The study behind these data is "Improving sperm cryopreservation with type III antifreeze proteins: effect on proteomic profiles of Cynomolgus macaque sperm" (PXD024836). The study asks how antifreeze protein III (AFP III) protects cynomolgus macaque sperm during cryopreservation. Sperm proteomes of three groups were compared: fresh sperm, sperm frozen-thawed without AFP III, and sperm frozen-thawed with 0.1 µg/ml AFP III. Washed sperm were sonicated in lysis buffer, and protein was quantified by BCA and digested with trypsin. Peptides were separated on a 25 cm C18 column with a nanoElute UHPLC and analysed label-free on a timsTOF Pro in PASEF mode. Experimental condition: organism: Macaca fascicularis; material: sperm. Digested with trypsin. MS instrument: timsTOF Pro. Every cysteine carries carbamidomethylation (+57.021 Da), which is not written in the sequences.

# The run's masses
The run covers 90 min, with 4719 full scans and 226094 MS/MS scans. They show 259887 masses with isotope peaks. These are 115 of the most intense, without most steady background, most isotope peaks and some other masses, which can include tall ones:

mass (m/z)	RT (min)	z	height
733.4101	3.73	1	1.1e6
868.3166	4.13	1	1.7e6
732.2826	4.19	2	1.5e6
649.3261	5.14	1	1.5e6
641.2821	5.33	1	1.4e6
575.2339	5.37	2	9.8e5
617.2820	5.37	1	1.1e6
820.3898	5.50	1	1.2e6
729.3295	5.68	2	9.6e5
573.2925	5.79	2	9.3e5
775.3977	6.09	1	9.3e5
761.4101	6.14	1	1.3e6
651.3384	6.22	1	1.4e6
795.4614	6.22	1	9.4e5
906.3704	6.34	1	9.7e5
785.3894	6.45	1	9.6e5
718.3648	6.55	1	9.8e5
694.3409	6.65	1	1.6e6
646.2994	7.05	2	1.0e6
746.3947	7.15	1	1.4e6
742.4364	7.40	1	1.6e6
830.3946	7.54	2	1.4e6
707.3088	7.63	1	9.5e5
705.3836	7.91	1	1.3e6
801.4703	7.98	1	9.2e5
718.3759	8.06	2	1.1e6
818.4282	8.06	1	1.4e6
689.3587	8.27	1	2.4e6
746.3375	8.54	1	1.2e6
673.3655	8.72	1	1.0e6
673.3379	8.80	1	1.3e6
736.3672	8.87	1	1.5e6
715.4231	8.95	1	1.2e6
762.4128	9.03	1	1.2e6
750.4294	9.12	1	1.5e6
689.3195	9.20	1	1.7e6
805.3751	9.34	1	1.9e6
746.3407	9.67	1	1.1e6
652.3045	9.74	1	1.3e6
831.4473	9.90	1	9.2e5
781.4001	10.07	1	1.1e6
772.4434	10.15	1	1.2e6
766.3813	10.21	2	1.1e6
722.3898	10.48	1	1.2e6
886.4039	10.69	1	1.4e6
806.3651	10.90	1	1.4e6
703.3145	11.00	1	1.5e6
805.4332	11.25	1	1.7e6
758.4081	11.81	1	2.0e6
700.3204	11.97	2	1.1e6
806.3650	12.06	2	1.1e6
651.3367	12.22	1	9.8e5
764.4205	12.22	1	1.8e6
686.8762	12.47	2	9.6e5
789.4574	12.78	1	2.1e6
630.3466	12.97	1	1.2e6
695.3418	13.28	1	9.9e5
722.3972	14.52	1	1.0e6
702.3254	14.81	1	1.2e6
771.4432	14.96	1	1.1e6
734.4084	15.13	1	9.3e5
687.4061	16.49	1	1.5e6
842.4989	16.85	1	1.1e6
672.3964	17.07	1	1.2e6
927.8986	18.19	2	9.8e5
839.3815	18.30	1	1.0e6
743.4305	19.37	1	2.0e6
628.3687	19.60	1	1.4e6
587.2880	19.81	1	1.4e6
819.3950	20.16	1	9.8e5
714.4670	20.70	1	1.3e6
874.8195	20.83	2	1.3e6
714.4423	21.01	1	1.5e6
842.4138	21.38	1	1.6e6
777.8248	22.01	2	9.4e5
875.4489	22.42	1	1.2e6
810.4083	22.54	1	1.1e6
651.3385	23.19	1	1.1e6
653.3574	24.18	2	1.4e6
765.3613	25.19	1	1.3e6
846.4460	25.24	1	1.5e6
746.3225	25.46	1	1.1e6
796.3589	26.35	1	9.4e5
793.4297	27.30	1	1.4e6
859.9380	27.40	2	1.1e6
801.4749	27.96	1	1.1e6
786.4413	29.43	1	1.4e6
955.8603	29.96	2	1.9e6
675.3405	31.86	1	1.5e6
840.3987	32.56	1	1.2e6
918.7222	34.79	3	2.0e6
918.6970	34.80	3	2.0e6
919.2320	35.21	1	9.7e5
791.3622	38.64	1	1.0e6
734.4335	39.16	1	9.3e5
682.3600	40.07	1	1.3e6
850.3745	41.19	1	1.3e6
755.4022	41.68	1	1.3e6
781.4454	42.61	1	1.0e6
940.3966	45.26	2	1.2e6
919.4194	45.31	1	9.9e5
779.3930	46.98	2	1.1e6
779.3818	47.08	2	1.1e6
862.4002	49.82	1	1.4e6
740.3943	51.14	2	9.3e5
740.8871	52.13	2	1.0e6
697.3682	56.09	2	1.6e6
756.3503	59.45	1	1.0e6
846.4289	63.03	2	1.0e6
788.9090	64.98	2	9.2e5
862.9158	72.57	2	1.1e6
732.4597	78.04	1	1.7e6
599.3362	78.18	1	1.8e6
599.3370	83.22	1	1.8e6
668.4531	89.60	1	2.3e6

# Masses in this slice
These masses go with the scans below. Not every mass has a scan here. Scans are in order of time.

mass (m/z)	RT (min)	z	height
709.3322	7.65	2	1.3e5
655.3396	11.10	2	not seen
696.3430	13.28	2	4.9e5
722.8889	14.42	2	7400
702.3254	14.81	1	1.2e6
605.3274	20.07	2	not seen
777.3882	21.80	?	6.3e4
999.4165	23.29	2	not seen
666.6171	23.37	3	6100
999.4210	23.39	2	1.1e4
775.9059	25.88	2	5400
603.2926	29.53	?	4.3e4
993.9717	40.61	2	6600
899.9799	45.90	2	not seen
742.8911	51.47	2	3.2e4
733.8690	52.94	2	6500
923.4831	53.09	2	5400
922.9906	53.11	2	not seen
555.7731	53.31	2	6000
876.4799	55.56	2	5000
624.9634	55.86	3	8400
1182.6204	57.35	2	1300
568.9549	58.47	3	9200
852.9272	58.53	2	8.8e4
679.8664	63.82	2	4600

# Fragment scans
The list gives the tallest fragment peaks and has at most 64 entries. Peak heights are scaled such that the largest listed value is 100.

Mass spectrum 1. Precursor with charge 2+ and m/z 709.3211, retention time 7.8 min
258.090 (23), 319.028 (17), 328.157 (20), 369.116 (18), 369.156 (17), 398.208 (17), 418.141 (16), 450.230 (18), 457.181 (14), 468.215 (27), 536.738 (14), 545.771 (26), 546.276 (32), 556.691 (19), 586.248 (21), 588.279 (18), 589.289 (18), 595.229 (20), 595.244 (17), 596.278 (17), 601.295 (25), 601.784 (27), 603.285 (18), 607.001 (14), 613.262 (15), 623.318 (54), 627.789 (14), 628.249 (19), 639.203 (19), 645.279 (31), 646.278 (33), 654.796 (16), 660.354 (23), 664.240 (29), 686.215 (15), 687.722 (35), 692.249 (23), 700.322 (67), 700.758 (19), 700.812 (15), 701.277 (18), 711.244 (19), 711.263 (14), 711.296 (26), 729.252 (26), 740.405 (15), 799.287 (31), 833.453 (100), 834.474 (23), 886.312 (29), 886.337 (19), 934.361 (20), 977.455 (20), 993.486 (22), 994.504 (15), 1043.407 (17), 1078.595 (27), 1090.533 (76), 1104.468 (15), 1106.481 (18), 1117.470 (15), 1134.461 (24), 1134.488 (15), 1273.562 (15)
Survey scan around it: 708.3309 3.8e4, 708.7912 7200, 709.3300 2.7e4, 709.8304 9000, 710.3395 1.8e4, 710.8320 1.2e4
What each peak is: -
ID: none found

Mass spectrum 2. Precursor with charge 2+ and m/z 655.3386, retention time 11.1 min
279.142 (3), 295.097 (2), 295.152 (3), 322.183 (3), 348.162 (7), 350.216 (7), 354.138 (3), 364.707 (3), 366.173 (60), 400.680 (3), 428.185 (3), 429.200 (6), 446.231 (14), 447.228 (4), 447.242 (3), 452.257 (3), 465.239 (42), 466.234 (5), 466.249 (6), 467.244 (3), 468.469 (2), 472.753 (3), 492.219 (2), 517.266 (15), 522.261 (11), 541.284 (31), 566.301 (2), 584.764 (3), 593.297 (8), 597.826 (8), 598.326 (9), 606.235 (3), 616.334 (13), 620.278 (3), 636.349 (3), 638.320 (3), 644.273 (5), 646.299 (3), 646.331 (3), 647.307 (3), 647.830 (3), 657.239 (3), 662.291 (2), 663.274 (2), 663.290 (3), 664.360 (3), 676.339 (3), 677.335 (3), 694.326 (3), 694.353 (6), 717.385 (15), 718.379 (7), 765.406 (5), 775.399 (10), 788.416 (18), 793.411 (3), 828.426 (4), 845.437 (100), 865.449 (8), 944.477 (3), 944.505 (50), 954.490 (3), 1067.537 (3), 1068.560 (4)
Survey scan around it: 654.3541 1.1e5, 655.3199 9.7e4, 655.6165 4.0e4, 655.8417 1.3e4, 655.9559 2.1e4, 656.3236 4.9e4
What each peak is: 446.231 (y4); 517.266 (y5 +A); 616.334 (y6 +V); 717.385 (y7 +T); 788.416 (y8 +A); 845.437 (y9 +G); 944.505 (y10 +V); 472.753 (y10^2); 541.284 (y11^2 +H); 597.826 (y12^2 +L); 366.173 (b3 +DLH); 465.239 (b4 +V); 522.261 (b5 +G); 593.297 (b6 +A); 793.411 (b8 +TV); 429.200 (y4-17); 598.326 (y6-18); 348.162 (b3-18); 447.228 (b4-18); 676.339 (b7-18); 775.399 (b8-18); 646.331 (p-18^2); 350.216 (int LHV)
ID: DLHVGATVAPSSR, probability 0.99

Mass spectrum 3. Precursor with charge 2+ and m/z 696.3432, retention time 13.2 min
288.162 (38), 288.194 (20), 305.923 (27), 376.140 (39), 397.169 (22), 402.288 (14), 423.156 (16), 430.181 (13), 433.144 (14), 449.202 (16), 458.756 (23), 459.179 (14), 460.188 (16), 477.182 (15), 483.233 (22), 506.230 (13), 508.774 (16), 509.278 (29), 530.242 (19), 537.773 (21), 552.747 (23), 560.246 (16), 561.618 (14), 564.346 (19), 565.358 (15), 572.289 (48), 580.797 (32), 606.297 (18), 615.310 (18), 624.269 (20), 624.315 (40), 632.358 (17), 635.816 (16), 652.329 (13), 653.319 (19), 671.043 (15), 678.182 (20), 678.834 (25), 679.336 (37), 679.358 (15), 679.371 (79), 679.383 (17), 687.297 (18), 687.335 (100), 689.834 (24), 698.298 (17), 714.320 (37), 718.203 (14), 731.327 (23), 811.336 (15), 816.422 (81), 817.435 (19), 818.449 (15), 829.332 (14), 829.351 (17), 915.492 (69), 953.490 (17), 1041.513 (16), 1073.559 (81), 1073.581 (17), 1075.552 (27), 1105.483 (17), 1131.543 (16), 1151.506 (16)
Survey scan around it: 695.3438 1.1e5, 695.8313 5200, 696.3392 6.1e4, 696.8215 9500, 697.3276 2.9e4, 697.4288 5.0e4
What each peak is: 288.194 (y2 +IR); 564.346 (y4 +YI); 679.383 (y5 +D); 816.422 (y6 +H); 915.492 (y7 +V); 508.774 (y8^2 +T); 1073.581 (y9 +G); 580.797 (y10^2 +S); 624.315 (y11^2 +S); 376.140 (b5); 477.182 (b6 +T); 552.747 (b11^2); 572.289 (y10-17^2); 615.310 (y11-18^2); 459.179 (b6-18); 687.335 (p-18^2)
ID: SGSSGTVHDYIIR, probability 0.99

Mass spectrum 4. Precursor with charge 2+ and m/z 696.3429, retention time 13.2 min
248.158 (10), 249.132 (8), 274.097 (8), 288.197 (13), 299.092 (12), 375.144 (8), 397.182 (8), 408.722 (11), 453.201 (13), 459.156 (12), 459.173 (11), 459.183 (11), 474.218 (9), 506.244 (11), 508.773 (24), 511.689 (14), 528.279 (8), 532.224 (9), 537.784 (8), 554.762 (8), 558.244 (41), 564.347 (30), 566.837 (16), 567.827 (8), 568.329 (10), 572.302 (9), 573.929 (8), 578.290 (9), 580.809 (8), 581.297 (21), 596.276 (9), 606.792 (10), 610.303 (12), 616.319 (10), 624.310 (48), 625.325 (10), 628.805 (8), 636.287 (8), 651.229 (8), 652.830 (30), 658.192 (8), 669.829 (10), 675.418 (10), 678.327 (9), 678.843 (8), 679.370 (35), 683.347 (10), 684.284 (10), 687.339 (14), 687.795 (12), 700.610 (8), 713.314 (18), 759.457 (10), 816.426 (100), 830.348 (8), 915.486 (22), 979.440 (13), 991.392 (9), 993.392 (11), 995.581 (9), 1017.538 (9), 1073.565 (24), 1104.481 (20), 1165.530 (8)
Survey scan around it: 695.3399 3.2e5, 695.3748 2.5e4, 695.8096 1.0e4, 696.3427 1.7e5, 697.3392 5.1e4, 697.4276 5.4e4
The same precursor as scan 3 and at about the same time. Shared peaks include scan 3's y4, y5, y6, y7, y8^2, y9, y10^2 and y11^2.
What each peak is: 288.197 (y2 +IR); 564.347 (y4 +YI); 679.370 (y5 +D); 816.426 (y6 +H); 408.722 (y6^2); 915.486 (y7 +V); 508.773 (y8^2 +T); 1073.565 (y9 +G); 580.809 (y10^2 +S); 624.310 (y11^2 +S); 652.830 (y12^2 +G); 713.314 (b8); 991.392 (b10 +DY); 1104.481 (b11 +I); 528.279 (y9-18^2); 459.183 (b6-18); 558.244 (b7-18); 687.339 (p-18^2); 453.201 (int TVHD)
ID: SGSSGTVHDYIIR, probability 0.99

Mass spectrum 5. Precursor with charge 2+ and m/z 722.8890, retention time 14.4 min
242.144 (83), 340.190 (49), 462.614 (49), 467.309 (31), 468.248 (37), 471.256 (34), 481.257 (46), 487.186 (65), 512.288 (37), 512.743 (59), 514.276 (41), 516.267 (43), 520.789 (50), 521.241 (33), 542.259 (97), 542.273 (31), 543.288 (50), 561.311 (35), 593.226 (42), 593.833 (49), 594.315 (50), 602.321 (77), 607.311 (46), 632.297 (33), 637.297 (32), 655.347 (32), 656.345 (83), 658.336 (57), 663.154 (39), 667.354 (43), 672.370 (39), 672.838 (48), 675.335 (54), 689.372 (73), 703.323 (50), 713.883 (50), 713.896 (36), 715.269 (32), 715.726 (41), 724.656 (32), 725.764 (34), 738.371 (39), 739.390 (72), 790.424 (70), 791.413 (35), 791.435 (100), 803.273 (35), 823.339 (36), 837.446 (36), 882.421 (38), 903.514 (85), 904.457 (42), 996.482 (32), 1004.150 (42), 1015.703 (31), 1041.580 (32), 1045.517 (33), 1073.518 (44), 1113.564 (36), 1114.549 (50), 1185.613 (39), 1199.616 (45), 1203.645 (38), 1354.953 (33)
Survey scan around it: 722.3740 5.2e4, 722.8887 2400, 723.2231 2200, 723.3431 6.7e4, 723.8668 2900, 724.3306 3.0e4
What each peak is: 790.424 (y7); 903.514 (y8 +L); 520.789 (y9^2 +H); 1203.645 (y10 +Y); 602.321 (y10^2); 242.144 (b2 +IQ); 542.273 (b4 +YH); 655.347 (b5 +L); 1113.564 (b9); 672.370 (y6-17); 512.288 (y9-17^2); 1185.613 (y10-18); 738.371 (b6-18); 514.276 (a4); 713.896 (p-18^2)
ID: IQYHLTQQTKGK, probability 0.80

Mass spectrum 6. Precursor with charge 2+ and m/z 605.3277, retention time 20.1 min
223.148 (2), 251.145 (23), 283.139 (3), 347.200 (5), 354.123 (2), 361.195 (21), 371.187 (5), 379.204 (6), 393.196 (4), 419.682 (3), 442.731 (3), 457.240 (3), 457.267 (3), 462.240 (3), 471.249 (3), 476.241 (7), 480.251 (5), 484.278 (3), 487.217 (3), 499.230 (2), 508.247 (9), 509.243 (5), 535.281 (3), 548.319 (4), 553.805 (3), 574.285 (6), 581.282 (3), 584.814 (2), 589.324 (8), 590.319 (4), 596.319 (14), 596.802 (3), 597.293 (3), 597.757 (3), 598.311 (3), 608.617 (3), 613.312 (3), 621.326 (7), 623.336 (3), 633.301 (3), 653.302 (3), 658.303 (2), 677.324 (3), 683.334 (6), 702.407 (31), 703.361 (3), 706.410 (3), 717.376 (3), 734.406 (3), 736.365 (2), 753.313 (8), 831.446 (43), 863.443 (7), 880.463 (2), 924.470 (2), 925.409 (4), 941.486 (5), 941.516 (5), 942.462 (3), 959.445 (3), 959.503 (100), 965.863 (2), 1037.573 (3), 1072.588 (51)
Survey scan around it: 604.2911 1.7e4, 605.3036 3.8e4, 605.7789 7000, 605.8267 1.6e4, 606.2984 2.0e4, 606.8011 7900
What each peak is: 347.200 (y3 +TAR); 476.241 (y4 +E); 589.324 (y5 +L); 702.407 (y6 +L); 831.446 (y7 +E); 959.503 (y8 +Q); 480.251 (y8^2); 1072.588 (y9 +L); 251.145 (b2 +HL); 379.204 (b3 +Q); 508.247 (b4 +E); 621.326 (b5 +L); 734.406 (b6 +L); 863.443 (b7 +E); 941.486 (y8-18); 471.249 (y8-18^2); 361.195 (b3-18); 717.376 (b6-17); 596.319 (p-18^2); 371.187 (int LQE)
ID: HLQELLETAR, probability 0.99

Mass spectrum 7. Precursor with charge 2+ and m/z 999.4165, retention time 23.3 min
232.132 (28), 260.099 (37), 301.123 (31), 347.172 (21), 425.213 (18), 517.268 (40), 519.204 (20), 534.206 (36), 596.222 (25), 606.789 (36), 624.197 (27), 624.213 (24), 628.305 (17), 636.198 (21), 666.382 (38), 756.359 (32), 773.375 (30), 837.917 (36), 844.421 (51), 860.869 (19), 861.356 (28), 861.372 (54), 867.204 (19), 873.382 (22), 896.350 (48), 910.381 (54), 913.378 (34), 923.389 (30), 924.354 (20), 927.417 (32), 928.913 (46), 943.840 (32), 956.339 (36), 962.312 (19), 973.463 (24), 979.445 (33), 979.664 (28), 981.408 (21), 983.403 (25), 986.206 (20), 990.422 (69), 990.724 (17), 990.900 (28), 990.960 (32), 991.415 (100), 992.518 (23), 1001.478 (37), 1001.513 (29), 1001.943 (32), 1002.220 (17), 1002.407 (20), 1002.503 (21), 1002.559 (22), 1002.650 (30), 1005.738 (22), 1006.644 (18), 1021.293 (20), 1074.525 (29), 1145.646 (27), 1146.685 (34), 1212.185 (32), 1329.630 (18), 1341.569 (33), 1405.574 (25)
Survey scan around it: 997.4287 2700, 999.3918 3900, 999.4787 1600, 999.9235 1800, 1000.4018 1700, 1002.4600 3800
What each peak is: 347.172 (y3 +DGR); 517.268 (y5 +GL); 773.375 (y7 +QQ); 844.421 (y8 +A); 973.463 (y9 +E); 1074.525 (y10 +T); 860.869 (y14^2); 624.213 (b4); 924.354 (b6 +YH); 628.305 (y6-17); 756.359 (y7-17); 260.099 (b2-18); 596.222 (a4); 896.350 (a6); 990.422 (p-18^2); 990.900 (p-17^2)
ID: YNWCYHTEAQQGLDGR, probability 0.99

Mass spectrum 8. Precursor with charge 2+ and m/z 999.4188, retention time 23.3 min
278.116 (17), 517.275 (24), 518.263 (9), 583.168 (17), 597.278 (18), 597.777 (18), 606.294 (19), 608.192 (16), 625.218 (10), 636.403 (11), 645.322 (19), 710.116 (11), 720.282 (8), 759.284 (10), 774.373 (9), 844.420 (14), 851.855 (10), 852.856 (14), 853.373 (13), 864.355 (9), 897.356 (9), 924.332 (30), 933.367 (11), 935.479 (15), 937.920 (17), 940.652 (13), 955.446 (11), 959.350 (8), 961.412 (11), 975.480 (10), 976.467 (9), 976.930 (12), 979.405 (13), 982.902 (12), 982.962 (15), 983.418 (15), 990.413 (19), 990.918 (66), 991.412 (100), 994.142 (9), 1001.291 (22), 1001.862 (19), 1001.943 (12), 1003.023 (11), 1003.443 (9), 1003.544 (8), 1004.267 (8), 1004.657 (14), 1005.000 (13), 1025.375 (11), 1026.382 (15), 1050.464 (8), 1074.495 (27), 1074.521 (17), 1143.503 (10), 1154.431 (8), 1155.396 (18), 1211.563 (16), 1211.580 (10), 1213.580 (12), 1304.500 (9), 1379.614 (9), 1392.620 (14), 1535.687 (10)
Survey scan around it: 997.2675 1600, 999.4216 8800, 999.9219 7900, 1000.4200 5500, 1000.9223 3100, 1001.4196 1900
Same precursor as scan 7 and at about the same time. Shared peaks include scan 7's y5, y8 and y10.
What each peak is: 517.275 (y5); 645.322 (y6 +Q); 844.420 (y8 +AQ); 1074.521 (y10 +TE); 1211.580 (y11 +H); 606.294 (y11^2); 278.116 (b2 +YN); 924.332 (b6); 1025.375 (b7 +T); 1154.431 (b8 +E); 955.446 (y9-18); 597.278 (y11-18^2); 597.777 (y11-17^2); 990.413 (p-18^2); 990.918 (p-17^2); 991.412 (p-17^2+i)
ID: YNWCYHTEAQQGLDGR, probability 0.90

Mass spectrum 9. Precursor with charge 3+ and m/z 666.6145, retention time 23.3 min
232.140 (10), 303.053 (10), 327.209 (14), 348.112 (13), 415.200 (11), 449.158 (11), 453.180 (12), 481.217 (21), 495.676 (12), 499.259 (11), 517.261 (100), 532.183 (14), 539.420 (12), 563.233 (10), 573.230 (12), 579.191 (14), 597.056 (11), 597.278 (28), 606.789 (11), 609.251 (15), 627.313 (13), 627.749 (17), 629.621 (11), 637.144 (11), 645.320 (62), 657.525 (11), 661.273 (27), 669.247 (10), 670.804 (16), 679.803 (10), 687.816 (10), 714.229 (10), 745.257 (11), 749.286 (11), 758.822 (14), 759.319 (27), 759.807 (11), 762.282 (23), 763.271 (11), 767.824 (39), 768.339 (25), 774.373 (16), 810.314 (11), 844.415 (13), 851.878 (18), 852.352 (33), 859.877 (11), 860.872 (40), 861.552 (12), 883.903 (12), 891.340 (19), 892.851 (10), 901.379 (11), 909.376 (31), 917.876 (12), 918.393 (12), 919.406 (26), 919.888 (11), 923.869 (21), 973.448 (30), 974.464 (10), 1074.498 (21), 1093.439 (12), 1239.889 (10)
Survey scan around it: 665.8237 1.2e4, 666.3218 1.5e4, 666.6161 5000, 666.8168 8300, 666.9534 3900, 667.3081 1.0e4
Same neutral mass as scan 8, in a different charge state and at about the same time. The peaks in common include scan 8's y6, y8 and y10.
What each peak is: 232.140 (y2 +GR); 517.261 (y5 +GLD); 645.320 (y6 +Q); 844.415 (y8 +AQ); 973.448 (y9 +E); 1074.498 (y10 +T); 687.816 (y12^2 +YH); 767.824 (y13^2 +C); 860.872 (y14^2 +W); 917.876 (y15^2 +N); 499.259 (y5-18); 627.313 (y6-18); 597.278 (y11-18^2); 758.822 (y13-18^2); 759.319 (y13-17^2); 851.878 (y14-18^2); 852.352 (y14-17^2); 909.376 (y15-17^2)
ID: YNWCYHTEAQQGLDGR, probability 0.90

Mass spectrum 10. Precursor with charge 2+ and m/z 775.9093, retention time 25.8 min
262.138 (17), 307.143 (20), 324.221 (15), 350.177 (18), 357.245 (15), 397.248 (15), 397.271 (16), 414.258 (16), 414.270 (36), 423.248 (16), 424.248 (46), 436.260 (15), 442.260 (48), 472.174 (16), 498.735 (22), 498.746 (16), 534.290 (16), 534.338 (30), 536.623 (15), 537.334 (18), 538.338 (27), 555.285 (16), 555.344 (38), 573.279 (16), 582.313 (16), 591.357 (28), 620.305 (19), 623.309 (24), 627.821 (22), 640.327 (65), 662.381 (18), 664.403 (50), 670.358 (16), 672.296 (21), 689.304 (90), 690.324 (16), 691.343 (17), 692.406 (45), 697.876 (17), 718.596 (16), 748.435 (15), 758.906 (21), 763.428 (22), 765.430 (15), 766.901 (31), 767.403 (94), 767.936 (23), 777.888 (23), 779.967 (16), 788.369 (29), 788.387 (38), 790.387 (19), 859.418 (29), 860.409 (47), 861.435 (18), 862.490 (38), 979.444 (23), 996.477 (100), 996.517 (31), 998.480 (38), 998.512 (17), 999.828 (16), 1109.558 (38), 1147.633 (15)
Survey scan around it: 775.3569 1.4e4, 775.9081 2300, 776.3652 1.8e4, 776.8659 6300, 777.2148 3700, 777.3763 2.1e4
What each peak is: 262.138 (y2 +DK); 689.304 (y6); 788.387 (y7 +V); 859.418 (y8 +A); 996.477 (y9 +H); 498.746 (y9^2); 1109.558 (y10 +I); 555.285 (y10^2); 640.327 (y12^2 +GL); 442.260 (b5); 555.344 (b6 +I); 692.406 (b7 +H); 763.428 (b8 +A); 672.296 (y6-17); 979.444 (y9-17); 424.248 (b5-18); 537.334 (b6-18); 414.270 (a5); 766.901 (p-18^2); 767.403 (p-17^2); 472.174 (int NNQD)
ID: GTIGLIHAVANNQDK, probability 0.85

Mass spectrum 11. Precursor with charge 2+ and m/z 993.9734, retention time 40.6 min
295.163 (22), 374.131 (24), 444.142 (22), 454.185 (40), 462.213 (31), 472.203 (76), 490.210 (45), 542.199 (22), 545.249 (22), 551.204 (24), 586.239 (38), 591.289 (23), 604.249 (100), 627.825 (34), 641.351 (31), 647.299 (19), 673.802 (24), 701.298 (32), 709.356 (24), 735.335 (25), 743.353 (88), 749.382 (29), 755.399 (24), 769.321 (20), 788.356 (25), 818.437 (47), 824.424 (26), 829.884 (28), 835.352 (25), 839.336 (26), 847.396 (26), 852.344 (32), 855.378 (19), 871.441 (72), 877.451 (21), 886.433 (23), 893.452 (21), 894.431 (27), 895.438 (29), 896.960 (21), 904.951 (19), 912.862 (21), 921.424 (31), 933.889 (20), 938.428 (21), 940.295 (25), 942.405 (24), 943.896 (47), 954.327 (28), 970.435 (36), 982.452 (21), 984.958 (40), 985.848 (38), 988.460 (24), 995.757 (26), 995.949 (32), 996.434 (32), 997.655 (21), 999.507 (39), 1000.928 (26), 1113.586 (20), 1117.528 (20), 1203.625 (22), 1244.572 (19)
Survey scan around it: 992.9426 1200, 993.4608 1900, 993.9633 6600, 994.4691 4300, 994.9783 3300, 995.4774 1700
What each peak is: 295.163 (y2 +LY); 545.249 (y4 +YS); 743.353 (y6 +PT); 871.441 (y7 +K); 999.507 (y8 +Q); 749.382 (y13^2); 490.210 (b5); 604.249 (b6 +N); 701.298 (b7 +P); 788.356 (b8 +S); 988.460 (b10 +SI); 472.203 (b5-18); 586.239 (b6-18); 970.435 (b10-18); 894.431 (b17-18^2); 462.213 (a5); 984.958 (p-18^2)
ID: SDSTVNPSSIQKPTYSLY, probability 0.90

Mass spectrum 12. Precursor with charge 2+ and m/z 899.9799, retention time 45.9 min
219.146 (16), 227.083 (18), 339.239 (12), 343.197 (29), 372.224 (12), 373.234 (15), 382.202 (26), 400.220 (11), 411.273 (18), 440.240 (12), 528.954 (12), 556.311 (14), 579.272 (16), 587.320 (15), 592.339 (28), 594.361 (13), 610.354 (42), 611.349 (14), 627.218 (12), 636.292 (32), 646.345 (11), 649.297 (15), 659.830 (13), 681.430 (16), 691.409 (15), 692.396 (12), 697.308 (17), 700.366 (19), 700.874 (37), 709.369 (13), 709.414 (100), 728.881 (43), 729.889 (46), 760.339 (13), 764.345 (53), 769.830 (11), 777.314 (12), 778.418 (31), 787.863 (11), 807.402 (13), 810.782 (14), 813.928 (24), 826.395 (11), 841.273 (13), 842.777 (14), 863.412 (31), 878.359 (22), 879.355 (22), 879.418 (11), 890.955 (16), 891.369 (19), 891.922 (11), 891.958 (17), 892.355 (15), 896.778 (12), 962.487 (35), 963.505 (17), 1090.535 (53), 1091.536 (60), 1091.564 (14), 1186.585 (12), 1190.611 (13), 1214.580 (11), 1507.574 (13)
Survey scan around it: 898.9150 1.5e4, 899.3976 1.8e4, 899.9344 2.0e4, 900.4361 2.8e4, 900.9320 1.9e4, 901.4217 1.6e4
What each peak is: 579.272 (y5); 636.292 (y6 +G); 764.345 (y7 +Q); 863.412 (y8 +V); 962.487 (y9 +V); 1090.535 (y11 +GA); 700.366 (y14^2 +PLV); 728.881 (y15^2 +G); 778.418 (y16^2 +V); 813.928 (y17^2 +A); 343.197 (b4); 400.220 (b5 +G); 610.354 (b7 +PL); 709.414 (b8 +V); 382.202 (b5-18); 592.339 (b7-18); 691.409 (b8-18); 890.955 (p-18^2); 1091.536 (y11+i)
ID: TAAVGPLVGAVVQGTDSTR, probability 0.99

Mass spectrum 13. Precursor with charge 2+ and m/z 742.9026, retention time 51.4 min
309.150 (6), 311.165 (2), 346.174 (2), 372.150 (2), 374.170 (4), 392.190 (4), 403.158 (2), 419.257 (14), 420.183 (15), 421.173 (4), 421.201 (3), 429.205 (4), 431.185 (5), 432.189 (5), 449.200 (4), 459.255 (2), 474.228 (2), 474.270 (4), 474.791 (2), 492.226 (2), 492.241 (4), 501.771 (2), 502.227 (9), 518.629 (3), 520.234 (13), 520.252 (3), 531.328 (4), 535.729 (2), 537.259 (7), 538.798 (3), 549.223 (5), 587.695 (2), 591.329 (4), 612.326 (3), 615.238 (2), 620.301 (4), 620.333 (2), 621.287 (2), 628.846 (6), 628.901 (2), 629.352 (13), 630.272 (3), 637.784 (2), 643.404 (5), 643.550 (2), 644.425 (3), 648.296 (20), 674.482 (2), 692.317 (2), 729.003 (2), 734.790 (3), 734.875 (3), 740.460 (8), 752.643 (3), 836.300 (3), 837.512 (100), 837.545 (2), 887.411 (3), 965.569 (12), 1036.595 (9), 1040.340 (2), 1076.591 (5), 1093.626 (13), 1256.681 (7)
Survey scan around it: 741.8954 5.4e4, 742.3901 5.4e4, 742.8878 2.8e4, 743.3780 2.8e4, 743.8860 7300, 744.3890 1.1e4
What each peak is: 643.404 (y5); 740.460 (y6 +P); 837.512 (y7 +P); 419.257 (y7^2); 965.569 (y8 +Q); 1036.595 (y9 +A); 1093.626 (y10 +G); 1256.681 (y11 +Y); 628.846 (y11^2); 449.200 (b4); 520.234 (b5 +A); 648.296 (b6 +Q); 1076.591 (y10-17); 538.798 (y10-17^2); 620.333 (y11-17^2); 374.170 (b3-18); 431.185 (b4-18); 502.227 (b5-18); 630.272 (b6-18); 421.201 (a4); 492.241 (a5); 620.301 (a6); 420.183 (int YGAQ)
ID: EVYGAQPPIELLR, probability 0.99

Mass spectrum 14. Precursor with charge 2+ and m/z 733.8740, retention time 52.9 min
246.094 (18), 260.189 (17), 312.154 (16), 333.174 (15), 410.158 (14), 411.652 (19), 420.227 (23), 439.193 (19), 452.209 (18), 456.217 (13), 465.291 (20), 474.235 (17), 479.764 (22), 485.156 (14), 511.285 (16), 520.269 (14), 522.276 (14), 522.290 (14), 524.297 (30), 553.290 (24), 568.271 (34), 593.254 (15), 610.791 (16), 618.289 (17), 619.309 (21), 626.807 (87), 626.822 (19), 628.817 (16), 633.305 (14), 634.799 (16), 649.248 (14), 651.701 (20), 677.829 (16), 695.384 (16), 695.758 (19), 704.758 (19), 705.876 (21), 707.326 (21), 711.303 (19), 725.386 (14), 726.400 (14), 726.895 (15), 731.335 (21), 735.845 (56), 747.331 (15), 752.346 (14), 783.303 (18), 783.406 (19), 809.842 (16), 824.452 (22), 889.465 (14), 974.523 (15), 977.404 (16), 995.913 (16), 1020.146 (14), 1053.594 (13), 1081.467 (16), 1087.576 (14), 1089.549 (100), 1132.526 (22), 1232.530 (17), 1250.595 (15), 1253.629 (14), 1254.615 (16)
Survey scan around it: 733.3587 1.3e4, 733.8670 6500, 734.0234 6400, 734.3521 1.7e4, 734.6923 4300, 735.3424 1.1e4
What each peak is: 522.290 (y4); 974.523 (y8); 1089.549 (y9 +N[+0.9840]); 626.807 (y10^2 +Y); 618.289 (y10-17^2)
ID: TLYN[+0.9840]NQPIDFLK, probability 0.40

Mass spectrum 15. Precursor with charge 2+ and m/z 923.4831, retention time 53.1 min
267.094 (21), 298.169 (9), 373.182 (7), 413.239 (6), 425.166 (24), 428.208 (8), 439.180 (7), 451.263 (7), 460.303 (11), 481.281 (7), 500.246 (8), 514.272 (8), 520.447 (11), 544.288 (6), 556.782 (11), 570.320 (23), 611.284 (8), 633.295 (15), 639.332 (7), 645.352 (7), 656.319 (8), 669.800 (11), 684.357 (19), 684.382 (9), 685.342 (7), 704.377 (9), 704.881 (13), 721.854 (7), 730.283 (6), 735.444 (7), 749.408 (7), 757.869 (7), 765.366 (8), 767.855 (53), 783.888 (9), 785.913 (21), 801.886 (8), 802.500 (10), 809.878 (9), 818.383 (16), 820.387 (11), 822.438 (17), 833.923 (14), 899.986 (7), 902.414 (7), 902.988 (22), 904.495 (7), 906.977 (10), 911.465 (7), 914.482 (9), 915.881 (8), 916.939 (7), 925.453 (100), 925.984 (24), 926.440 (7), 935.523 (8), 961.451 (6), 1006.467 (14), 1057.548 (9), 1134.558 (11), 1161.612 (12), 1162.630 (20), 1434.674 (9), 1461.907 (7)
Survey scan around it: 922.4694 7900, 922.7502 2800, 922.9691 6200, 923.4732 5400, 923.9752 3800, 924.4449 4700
What each peak is: 822.438 (y7); 935.523 (y8 +L); 1161.612 (y10 +PE); 570.320 (b5); 685.342 (b6 +N[+0.9840]); 373.182 (y3-17); 765.366 (b7-17); 914.482 (p-18^2)
ID: QSQIIN[+0.9840]PELVGLYSQR, probability 0.30; else QSQIINPELVGLYSQR picked at isotope +1, probability 0.15

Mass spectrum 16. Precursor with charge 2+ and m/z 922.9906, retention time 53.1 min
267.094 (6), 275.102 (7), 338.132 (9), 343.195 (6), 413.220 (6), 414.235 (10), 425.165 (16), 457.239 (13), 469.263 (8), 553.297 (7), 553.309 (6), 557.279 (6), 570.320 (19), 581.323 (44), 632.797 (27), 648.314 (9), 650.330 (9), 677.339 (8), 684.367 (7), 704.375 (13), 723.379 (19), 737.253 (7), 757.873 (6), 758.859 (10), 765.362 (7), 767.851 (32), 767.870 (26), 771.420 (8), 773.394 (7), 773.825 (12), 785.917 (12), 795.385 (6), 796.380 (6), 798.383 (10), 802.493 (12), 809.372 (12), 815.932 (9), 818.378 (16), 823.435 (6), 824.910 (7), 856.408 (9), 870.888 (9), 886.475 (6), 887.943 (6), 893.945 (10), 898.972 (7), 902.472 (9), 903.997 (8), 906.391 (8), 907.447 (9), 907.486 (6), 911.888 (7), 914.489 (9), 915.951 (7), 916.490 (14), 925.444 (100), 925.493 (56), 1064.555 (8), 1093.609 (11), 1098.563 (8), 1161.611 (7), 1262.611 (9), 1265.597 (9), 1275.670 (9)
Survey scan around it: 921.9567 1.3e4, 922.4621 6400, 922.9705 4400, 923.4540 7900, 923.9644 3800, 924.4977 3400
What each peak is: 723.379 (y6); 1064.555 (y9 +ELV); 1161.611 (y10 +P); 581.323 (y10^2); 1275.670 (y11 +N); 457.239 (b4); 570.320 (b5 +I); 684.367 (b6 +N); 553.297 (b5-17); 914.489 (p-17^2)
ID: QSQIINPELVGLYSQR, probability 0.90

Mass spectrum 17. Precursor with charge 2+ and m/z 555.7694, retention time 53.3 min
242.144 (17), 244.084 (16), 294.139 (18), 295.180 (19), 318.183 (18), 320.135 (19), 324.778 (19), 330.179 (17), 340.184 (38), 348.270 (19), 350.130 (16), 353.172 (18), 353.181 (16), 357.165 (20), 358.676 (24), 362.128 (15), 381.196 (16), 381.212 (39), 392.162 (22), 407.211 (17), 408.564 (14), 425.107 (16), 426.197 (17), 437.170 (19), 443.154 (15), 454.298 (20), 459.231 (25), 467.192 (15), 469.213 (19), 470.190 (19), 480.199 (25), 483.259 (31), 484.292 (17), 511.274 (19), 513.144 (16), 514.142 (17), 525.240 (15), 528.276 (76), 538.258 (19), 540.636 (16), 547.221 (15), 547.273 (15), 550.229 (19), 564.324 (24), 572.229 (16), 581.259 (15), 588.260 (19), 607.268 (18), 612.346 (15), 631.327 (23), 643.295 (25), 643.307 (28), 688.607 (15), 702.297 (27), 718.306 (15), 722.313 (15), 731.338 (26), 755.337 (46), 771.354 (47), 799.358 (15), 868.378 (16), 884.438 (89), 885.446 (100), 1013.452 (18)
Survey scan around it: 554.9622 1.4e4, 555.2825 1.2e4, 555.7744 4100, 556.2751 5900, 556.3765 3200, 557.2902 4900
What each peak is: 381.212 (y3 +SFK); 528.276 (y4 +F); 643.307 (y5 +D); 771.354 (y6 +Q); 884.438 (y7 +L); 340.184 (b3 +PEL); 799.358 (b7-18); 547.273 (p-17^2); 350.130 (int DFS); 885.446 (y7+i)
ID: PELQDFSFK, probability 0.99

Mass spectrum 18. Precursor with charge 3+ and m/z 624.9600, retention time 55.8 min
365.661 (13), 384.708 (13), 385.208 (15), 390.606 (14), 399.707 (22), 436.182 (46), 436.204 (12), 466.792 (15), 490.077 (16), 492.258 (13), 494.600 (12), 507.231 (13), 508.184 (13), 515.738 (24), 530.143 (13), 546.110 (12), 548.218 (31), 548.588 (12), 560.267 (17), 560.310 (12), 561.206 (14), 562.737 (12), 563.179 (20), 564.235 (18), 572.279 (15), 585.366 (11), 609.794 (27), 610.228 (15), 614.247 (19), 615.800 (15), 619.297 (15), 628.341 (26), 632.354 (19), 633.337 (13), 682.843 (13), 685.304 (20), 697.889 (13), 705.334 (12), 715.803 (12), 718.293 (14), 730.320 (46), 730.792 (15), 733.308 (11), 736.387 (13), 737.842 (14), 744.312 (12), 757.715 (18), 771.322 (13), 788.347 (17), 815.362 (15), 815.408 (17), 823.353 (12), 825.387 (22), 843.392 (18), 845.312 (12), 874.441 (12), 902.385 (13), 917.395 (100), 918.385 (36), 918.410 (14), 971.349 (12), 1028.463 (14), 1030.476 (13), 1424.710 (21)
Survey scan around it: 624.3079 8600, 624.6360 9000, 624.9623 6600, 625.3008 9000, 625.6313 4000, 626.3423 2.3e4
What each peak is: 436.182 (y3 +CEK); 564.235 (y4 +Q); 917.395 (y7 +Q[-17.0265]EI); 1030.476 (y8 +L); 515.738 (y8^2); 572.279 (y9^2 +L); 815.362 (y13^2); 730.320 (b6); 365.661 (b6^2); 843.392 (b7 +L); 788.347 (y6-18); 507.231 (y8-17^2); 825.387 (b7-18); 815.408 (a7); 619.297 (p-17^3)
ID: DKEVEELLQ[-17.0265]EIQCEK, probability 0.35

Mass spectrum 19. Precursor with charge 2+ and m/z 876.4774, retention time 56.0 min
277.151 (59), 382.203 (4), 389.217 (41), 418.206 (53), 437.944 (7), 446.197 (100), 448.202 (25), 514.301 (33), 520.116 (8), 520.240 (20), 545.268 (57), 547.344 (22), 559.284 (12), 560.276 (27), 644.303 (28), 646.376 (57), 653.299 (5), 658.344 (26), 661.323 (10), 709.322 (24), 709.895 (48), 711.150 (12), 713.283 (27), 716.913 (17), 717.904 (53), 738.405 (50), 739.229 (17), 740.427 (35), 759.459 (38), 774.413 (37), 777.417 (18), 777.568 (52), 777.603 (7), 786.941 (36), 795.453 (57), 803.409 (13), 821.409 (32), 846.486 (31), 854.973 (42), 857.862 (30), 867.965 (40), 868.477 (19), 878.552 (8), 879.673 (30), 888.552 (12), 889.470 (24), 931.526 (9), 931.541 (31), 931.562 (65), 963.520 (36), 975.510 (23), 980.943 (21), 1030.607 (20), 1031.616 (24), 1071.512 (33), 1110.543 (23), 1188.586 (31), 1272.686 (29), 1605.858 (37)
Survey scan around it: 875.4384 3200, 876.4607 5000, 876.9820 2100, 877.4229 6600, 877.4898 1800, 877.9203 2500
What each peak is: 646.376 (y5); 759.459 (y6 +I); 931.562 (y8 +TA); 1030.607 (y9 +V); 709.895 (y12^2 +PQY); 738.405 (y13^2 +G); 277.151 (b2 +YL); 559.284 (b5 +GPQ); 821.409 (b7 +YV); 1605.858 (b14); 803.409 (b7-18); 975.510 (b9-18); 867.965 (p-17^2); 446.197 (int GPQY); 1031.616 (y9+i)
ID: YLGPQYVTAITNLK[+43.0058]K, probability 0.80; else YLGPQYVTAITNLKK[+43.0058], probability 0.05

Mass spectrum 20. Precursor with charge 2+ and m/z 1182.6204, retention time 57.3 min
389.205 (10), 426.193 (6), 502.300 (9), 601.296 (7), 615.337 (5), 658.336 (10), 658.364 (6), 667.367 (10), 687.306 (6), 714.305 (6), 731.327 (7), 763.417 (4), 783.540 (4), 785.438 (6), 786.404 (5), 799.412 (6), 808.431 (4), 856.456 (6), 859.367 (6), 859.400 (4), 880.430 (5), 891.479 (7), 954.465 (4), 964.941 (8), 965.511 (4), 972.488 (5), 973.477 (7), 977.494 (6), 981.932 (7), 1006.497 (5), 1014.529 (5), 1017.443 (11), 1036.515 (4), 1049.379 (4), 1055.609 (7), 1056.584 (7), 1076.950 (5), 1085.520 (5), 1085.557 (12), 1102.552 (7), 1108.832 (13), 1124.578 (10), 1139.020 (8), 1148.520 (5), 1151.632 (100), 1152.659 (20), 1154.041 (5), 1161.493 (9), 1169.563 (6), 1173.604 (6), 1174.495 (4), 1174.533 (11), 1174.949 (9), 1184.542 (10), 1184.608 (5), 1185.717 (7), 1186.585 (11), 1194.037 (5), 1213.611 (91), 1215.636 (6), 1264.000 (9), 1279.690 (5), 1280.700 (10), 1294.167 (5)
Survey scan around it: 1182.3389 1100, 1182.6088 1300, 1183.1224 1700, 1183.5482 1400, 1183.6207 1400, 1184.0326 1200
What each peak is: 389.205 (y4); 502.300 (y5 +L); 785.438 (y8 +SPV); 1151.632 (y12); 1279.690 (y13 +Q); 731.327 (b7); 859.400 (b8 +Q); 972.488 (b9 +L); 1085.557 (b10 +L); 1213.611 (b11 +Q); 714.305 (b7-17); 954.465 (b9-18); 1173.604 (p-18^2)
ID: ATIEGQMQLLQPPATSPVLQGGK, probability 0.90

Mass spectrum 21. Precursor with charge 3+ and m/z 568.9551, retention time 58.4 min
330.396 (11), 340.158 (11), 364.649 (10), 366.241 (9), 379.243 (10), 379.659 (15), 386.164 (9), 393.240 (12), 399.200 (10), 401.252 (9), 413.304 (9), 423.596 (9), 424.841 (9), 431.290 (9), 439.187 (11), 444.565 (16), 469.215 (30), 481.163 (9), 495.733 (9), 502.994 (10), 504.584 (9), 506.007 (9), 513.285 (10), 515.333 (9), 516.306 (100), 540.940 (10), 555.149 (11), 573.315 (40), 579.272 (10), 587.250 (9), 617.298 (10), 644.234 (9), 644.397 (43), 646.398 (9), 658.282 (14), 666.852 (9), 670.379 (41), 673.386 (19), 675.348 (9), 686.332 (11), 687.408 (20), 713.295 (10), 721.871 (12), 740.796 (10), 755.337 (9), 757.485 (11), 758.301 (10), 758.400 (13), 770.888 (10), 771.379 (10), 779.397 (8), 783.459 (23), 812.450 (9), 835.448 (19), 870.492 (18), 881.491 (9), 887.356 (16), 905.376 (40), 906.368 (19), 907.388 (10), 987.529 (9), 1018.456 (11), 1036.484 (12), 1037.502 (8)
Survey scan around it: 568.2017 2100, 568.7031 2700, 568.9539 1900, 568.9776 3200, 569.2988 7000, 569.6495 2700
What each peak is: 516.306 (y4); 687.408 (y5 +K[+43.0058]); 779.397 (y13^2); 469.215 (b4); 905.376 (b8); 1018.456 (b9 +L); 670.379 (y5-17); 783.459 (y6-17); 721.871 (y12-18^2); 770.888 (y13-17^2); 887.356 (b8-18)
ID: FPSHFSSDLK[+43.0058]DLLR, probability 0.40

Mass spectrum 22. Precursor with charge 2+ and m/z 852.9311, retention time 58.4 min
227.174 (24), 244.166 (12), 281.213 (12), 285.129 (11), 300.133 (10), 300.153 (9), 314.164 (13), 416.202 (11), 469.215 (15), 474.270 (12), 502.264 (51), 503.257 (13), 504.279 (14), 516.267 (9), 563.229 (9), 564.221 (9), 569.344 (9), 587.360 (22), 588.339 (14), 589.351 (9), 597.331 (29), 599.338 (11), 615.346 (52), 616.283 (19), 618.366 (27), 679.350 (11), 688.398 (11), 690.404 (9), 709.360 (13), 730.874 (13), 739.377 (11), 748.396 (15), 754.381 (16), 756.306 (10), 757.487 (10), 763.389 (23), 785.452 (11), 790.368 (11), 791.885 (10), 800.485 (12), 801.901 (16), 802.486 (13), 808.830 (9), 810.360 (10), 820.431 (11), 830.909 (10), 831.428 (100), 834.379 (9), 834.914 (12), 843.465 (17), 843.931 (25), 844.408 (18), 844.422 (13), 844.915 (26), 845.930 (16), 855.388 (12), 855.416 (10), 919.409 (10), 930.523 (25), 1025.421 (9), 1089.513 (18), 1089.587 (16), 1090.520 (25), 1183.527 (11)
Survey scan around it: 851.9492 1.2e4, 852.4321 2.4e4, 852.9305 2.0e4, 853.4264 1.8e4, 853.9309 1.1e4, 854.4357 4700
What each peak is: 800.485 (y6); 1089.587 (y9 +SSD); 730.874 (y12^2 +SHF); 469.215 (b4); 616.283 (b5 +F); 843.931 (p-18^2); 844.422 (p-17^2)
ID: FPSHFSSDLK[+43.0058]DLLR, probability 0.30

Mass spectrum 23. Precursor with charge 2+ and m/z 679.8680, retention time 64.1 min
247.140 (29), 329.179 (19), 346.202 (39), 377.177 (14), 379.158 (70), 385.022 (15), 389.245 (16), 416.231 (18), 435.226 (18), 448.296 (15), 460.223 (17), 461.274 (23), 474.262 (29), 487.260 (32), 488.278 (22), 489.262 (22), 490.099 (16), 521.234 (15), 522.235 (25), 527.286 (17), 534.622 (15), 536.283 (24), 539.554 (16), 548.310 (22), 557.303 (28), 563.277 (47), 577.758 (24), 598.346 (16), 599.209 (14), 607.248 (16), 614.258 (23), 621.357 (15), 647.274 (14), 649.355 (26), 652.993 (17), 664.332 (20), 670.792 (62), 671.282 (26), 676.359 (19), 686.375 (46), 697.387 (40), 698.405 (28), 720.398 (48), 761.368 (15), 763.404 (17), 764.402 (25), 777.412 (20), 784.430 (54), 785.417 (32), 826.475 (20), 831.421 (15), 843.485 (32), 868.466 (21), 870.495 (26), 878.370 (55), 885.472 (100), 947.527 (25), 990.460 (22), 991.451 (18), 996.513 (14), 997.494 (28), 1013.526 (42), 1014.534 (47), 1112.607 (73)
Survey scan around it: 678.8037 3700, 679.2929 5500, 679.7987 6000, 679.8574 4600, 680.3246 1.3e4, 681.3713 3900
What each peak is: 487.260 (y4); 697.387 (y6 +PI); 784.430 (y7 +S); 885.472 (y8 +T); 1013.526 (y9 +Q); 1112.607 (y10 +V); 247.140 (b2 +FV); 346.202 (b3 +V); 474.262 (b4 +Q); 996.513 (y9-17); 557.303 (b5-18); 329.179 (int VQT); 435.226 (int SPIH); 1014.534 (y9+i)
ID: FVVQTSPIHLAF, probability 0.90

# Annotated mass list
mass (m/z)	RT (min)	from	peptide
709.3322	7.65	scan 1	unknown
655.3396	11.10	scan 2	DLHVGATVAPSSR
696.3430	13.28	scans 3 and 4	SGSSGTVHDYIIR
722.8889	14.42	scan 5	IQYHLTQQTKGK (uncertain)
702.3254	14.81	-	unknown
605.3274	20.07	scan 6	HLQELLETAR
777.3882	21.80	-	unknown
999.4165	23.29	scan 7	YNWCYHTEAQQGLDGR
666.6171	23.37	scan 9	YNWCYHTEAQQGLDGR
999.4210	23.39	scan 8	YNWCYHTEAQQGLDGR
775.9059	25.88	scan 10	GTIGLIHAVANNQDK
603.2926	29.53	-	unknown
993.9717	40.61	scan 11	SDSTVNPSSIQKPTYSLY
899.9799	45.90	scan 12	TAAVGPLVGAVVQGTDSTR
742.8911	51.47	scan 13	EVYGAQPPIELLR
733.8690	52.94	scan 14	TLYN[+0.9840]NQPIDFLK (only a guess)
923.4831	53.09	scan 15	QSQIIN[+0.9840]PELVGLYSQR (only a guess)
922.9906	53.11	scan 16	QSQIINPELVGLYSQR
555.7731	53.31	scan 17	PELQDFSFK
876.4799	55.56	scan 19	YLGPQYVTAITNLK[+43.0058]K (site uncertain)
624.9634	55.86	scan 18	DKEVEELLQ[-17.0265]EIQCEK (only a guess)
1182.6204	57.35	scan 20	ATIEGQMQLLQPPATSPVLQGGK
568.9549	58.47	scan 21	FPSHFSSDLK[+43.0058]DLLR (only a guess)
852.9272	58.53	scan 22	FPSHFSSDLK[+43.0058]DLLR (only a guess)
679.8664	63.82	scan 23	FVVQTSPIHLAF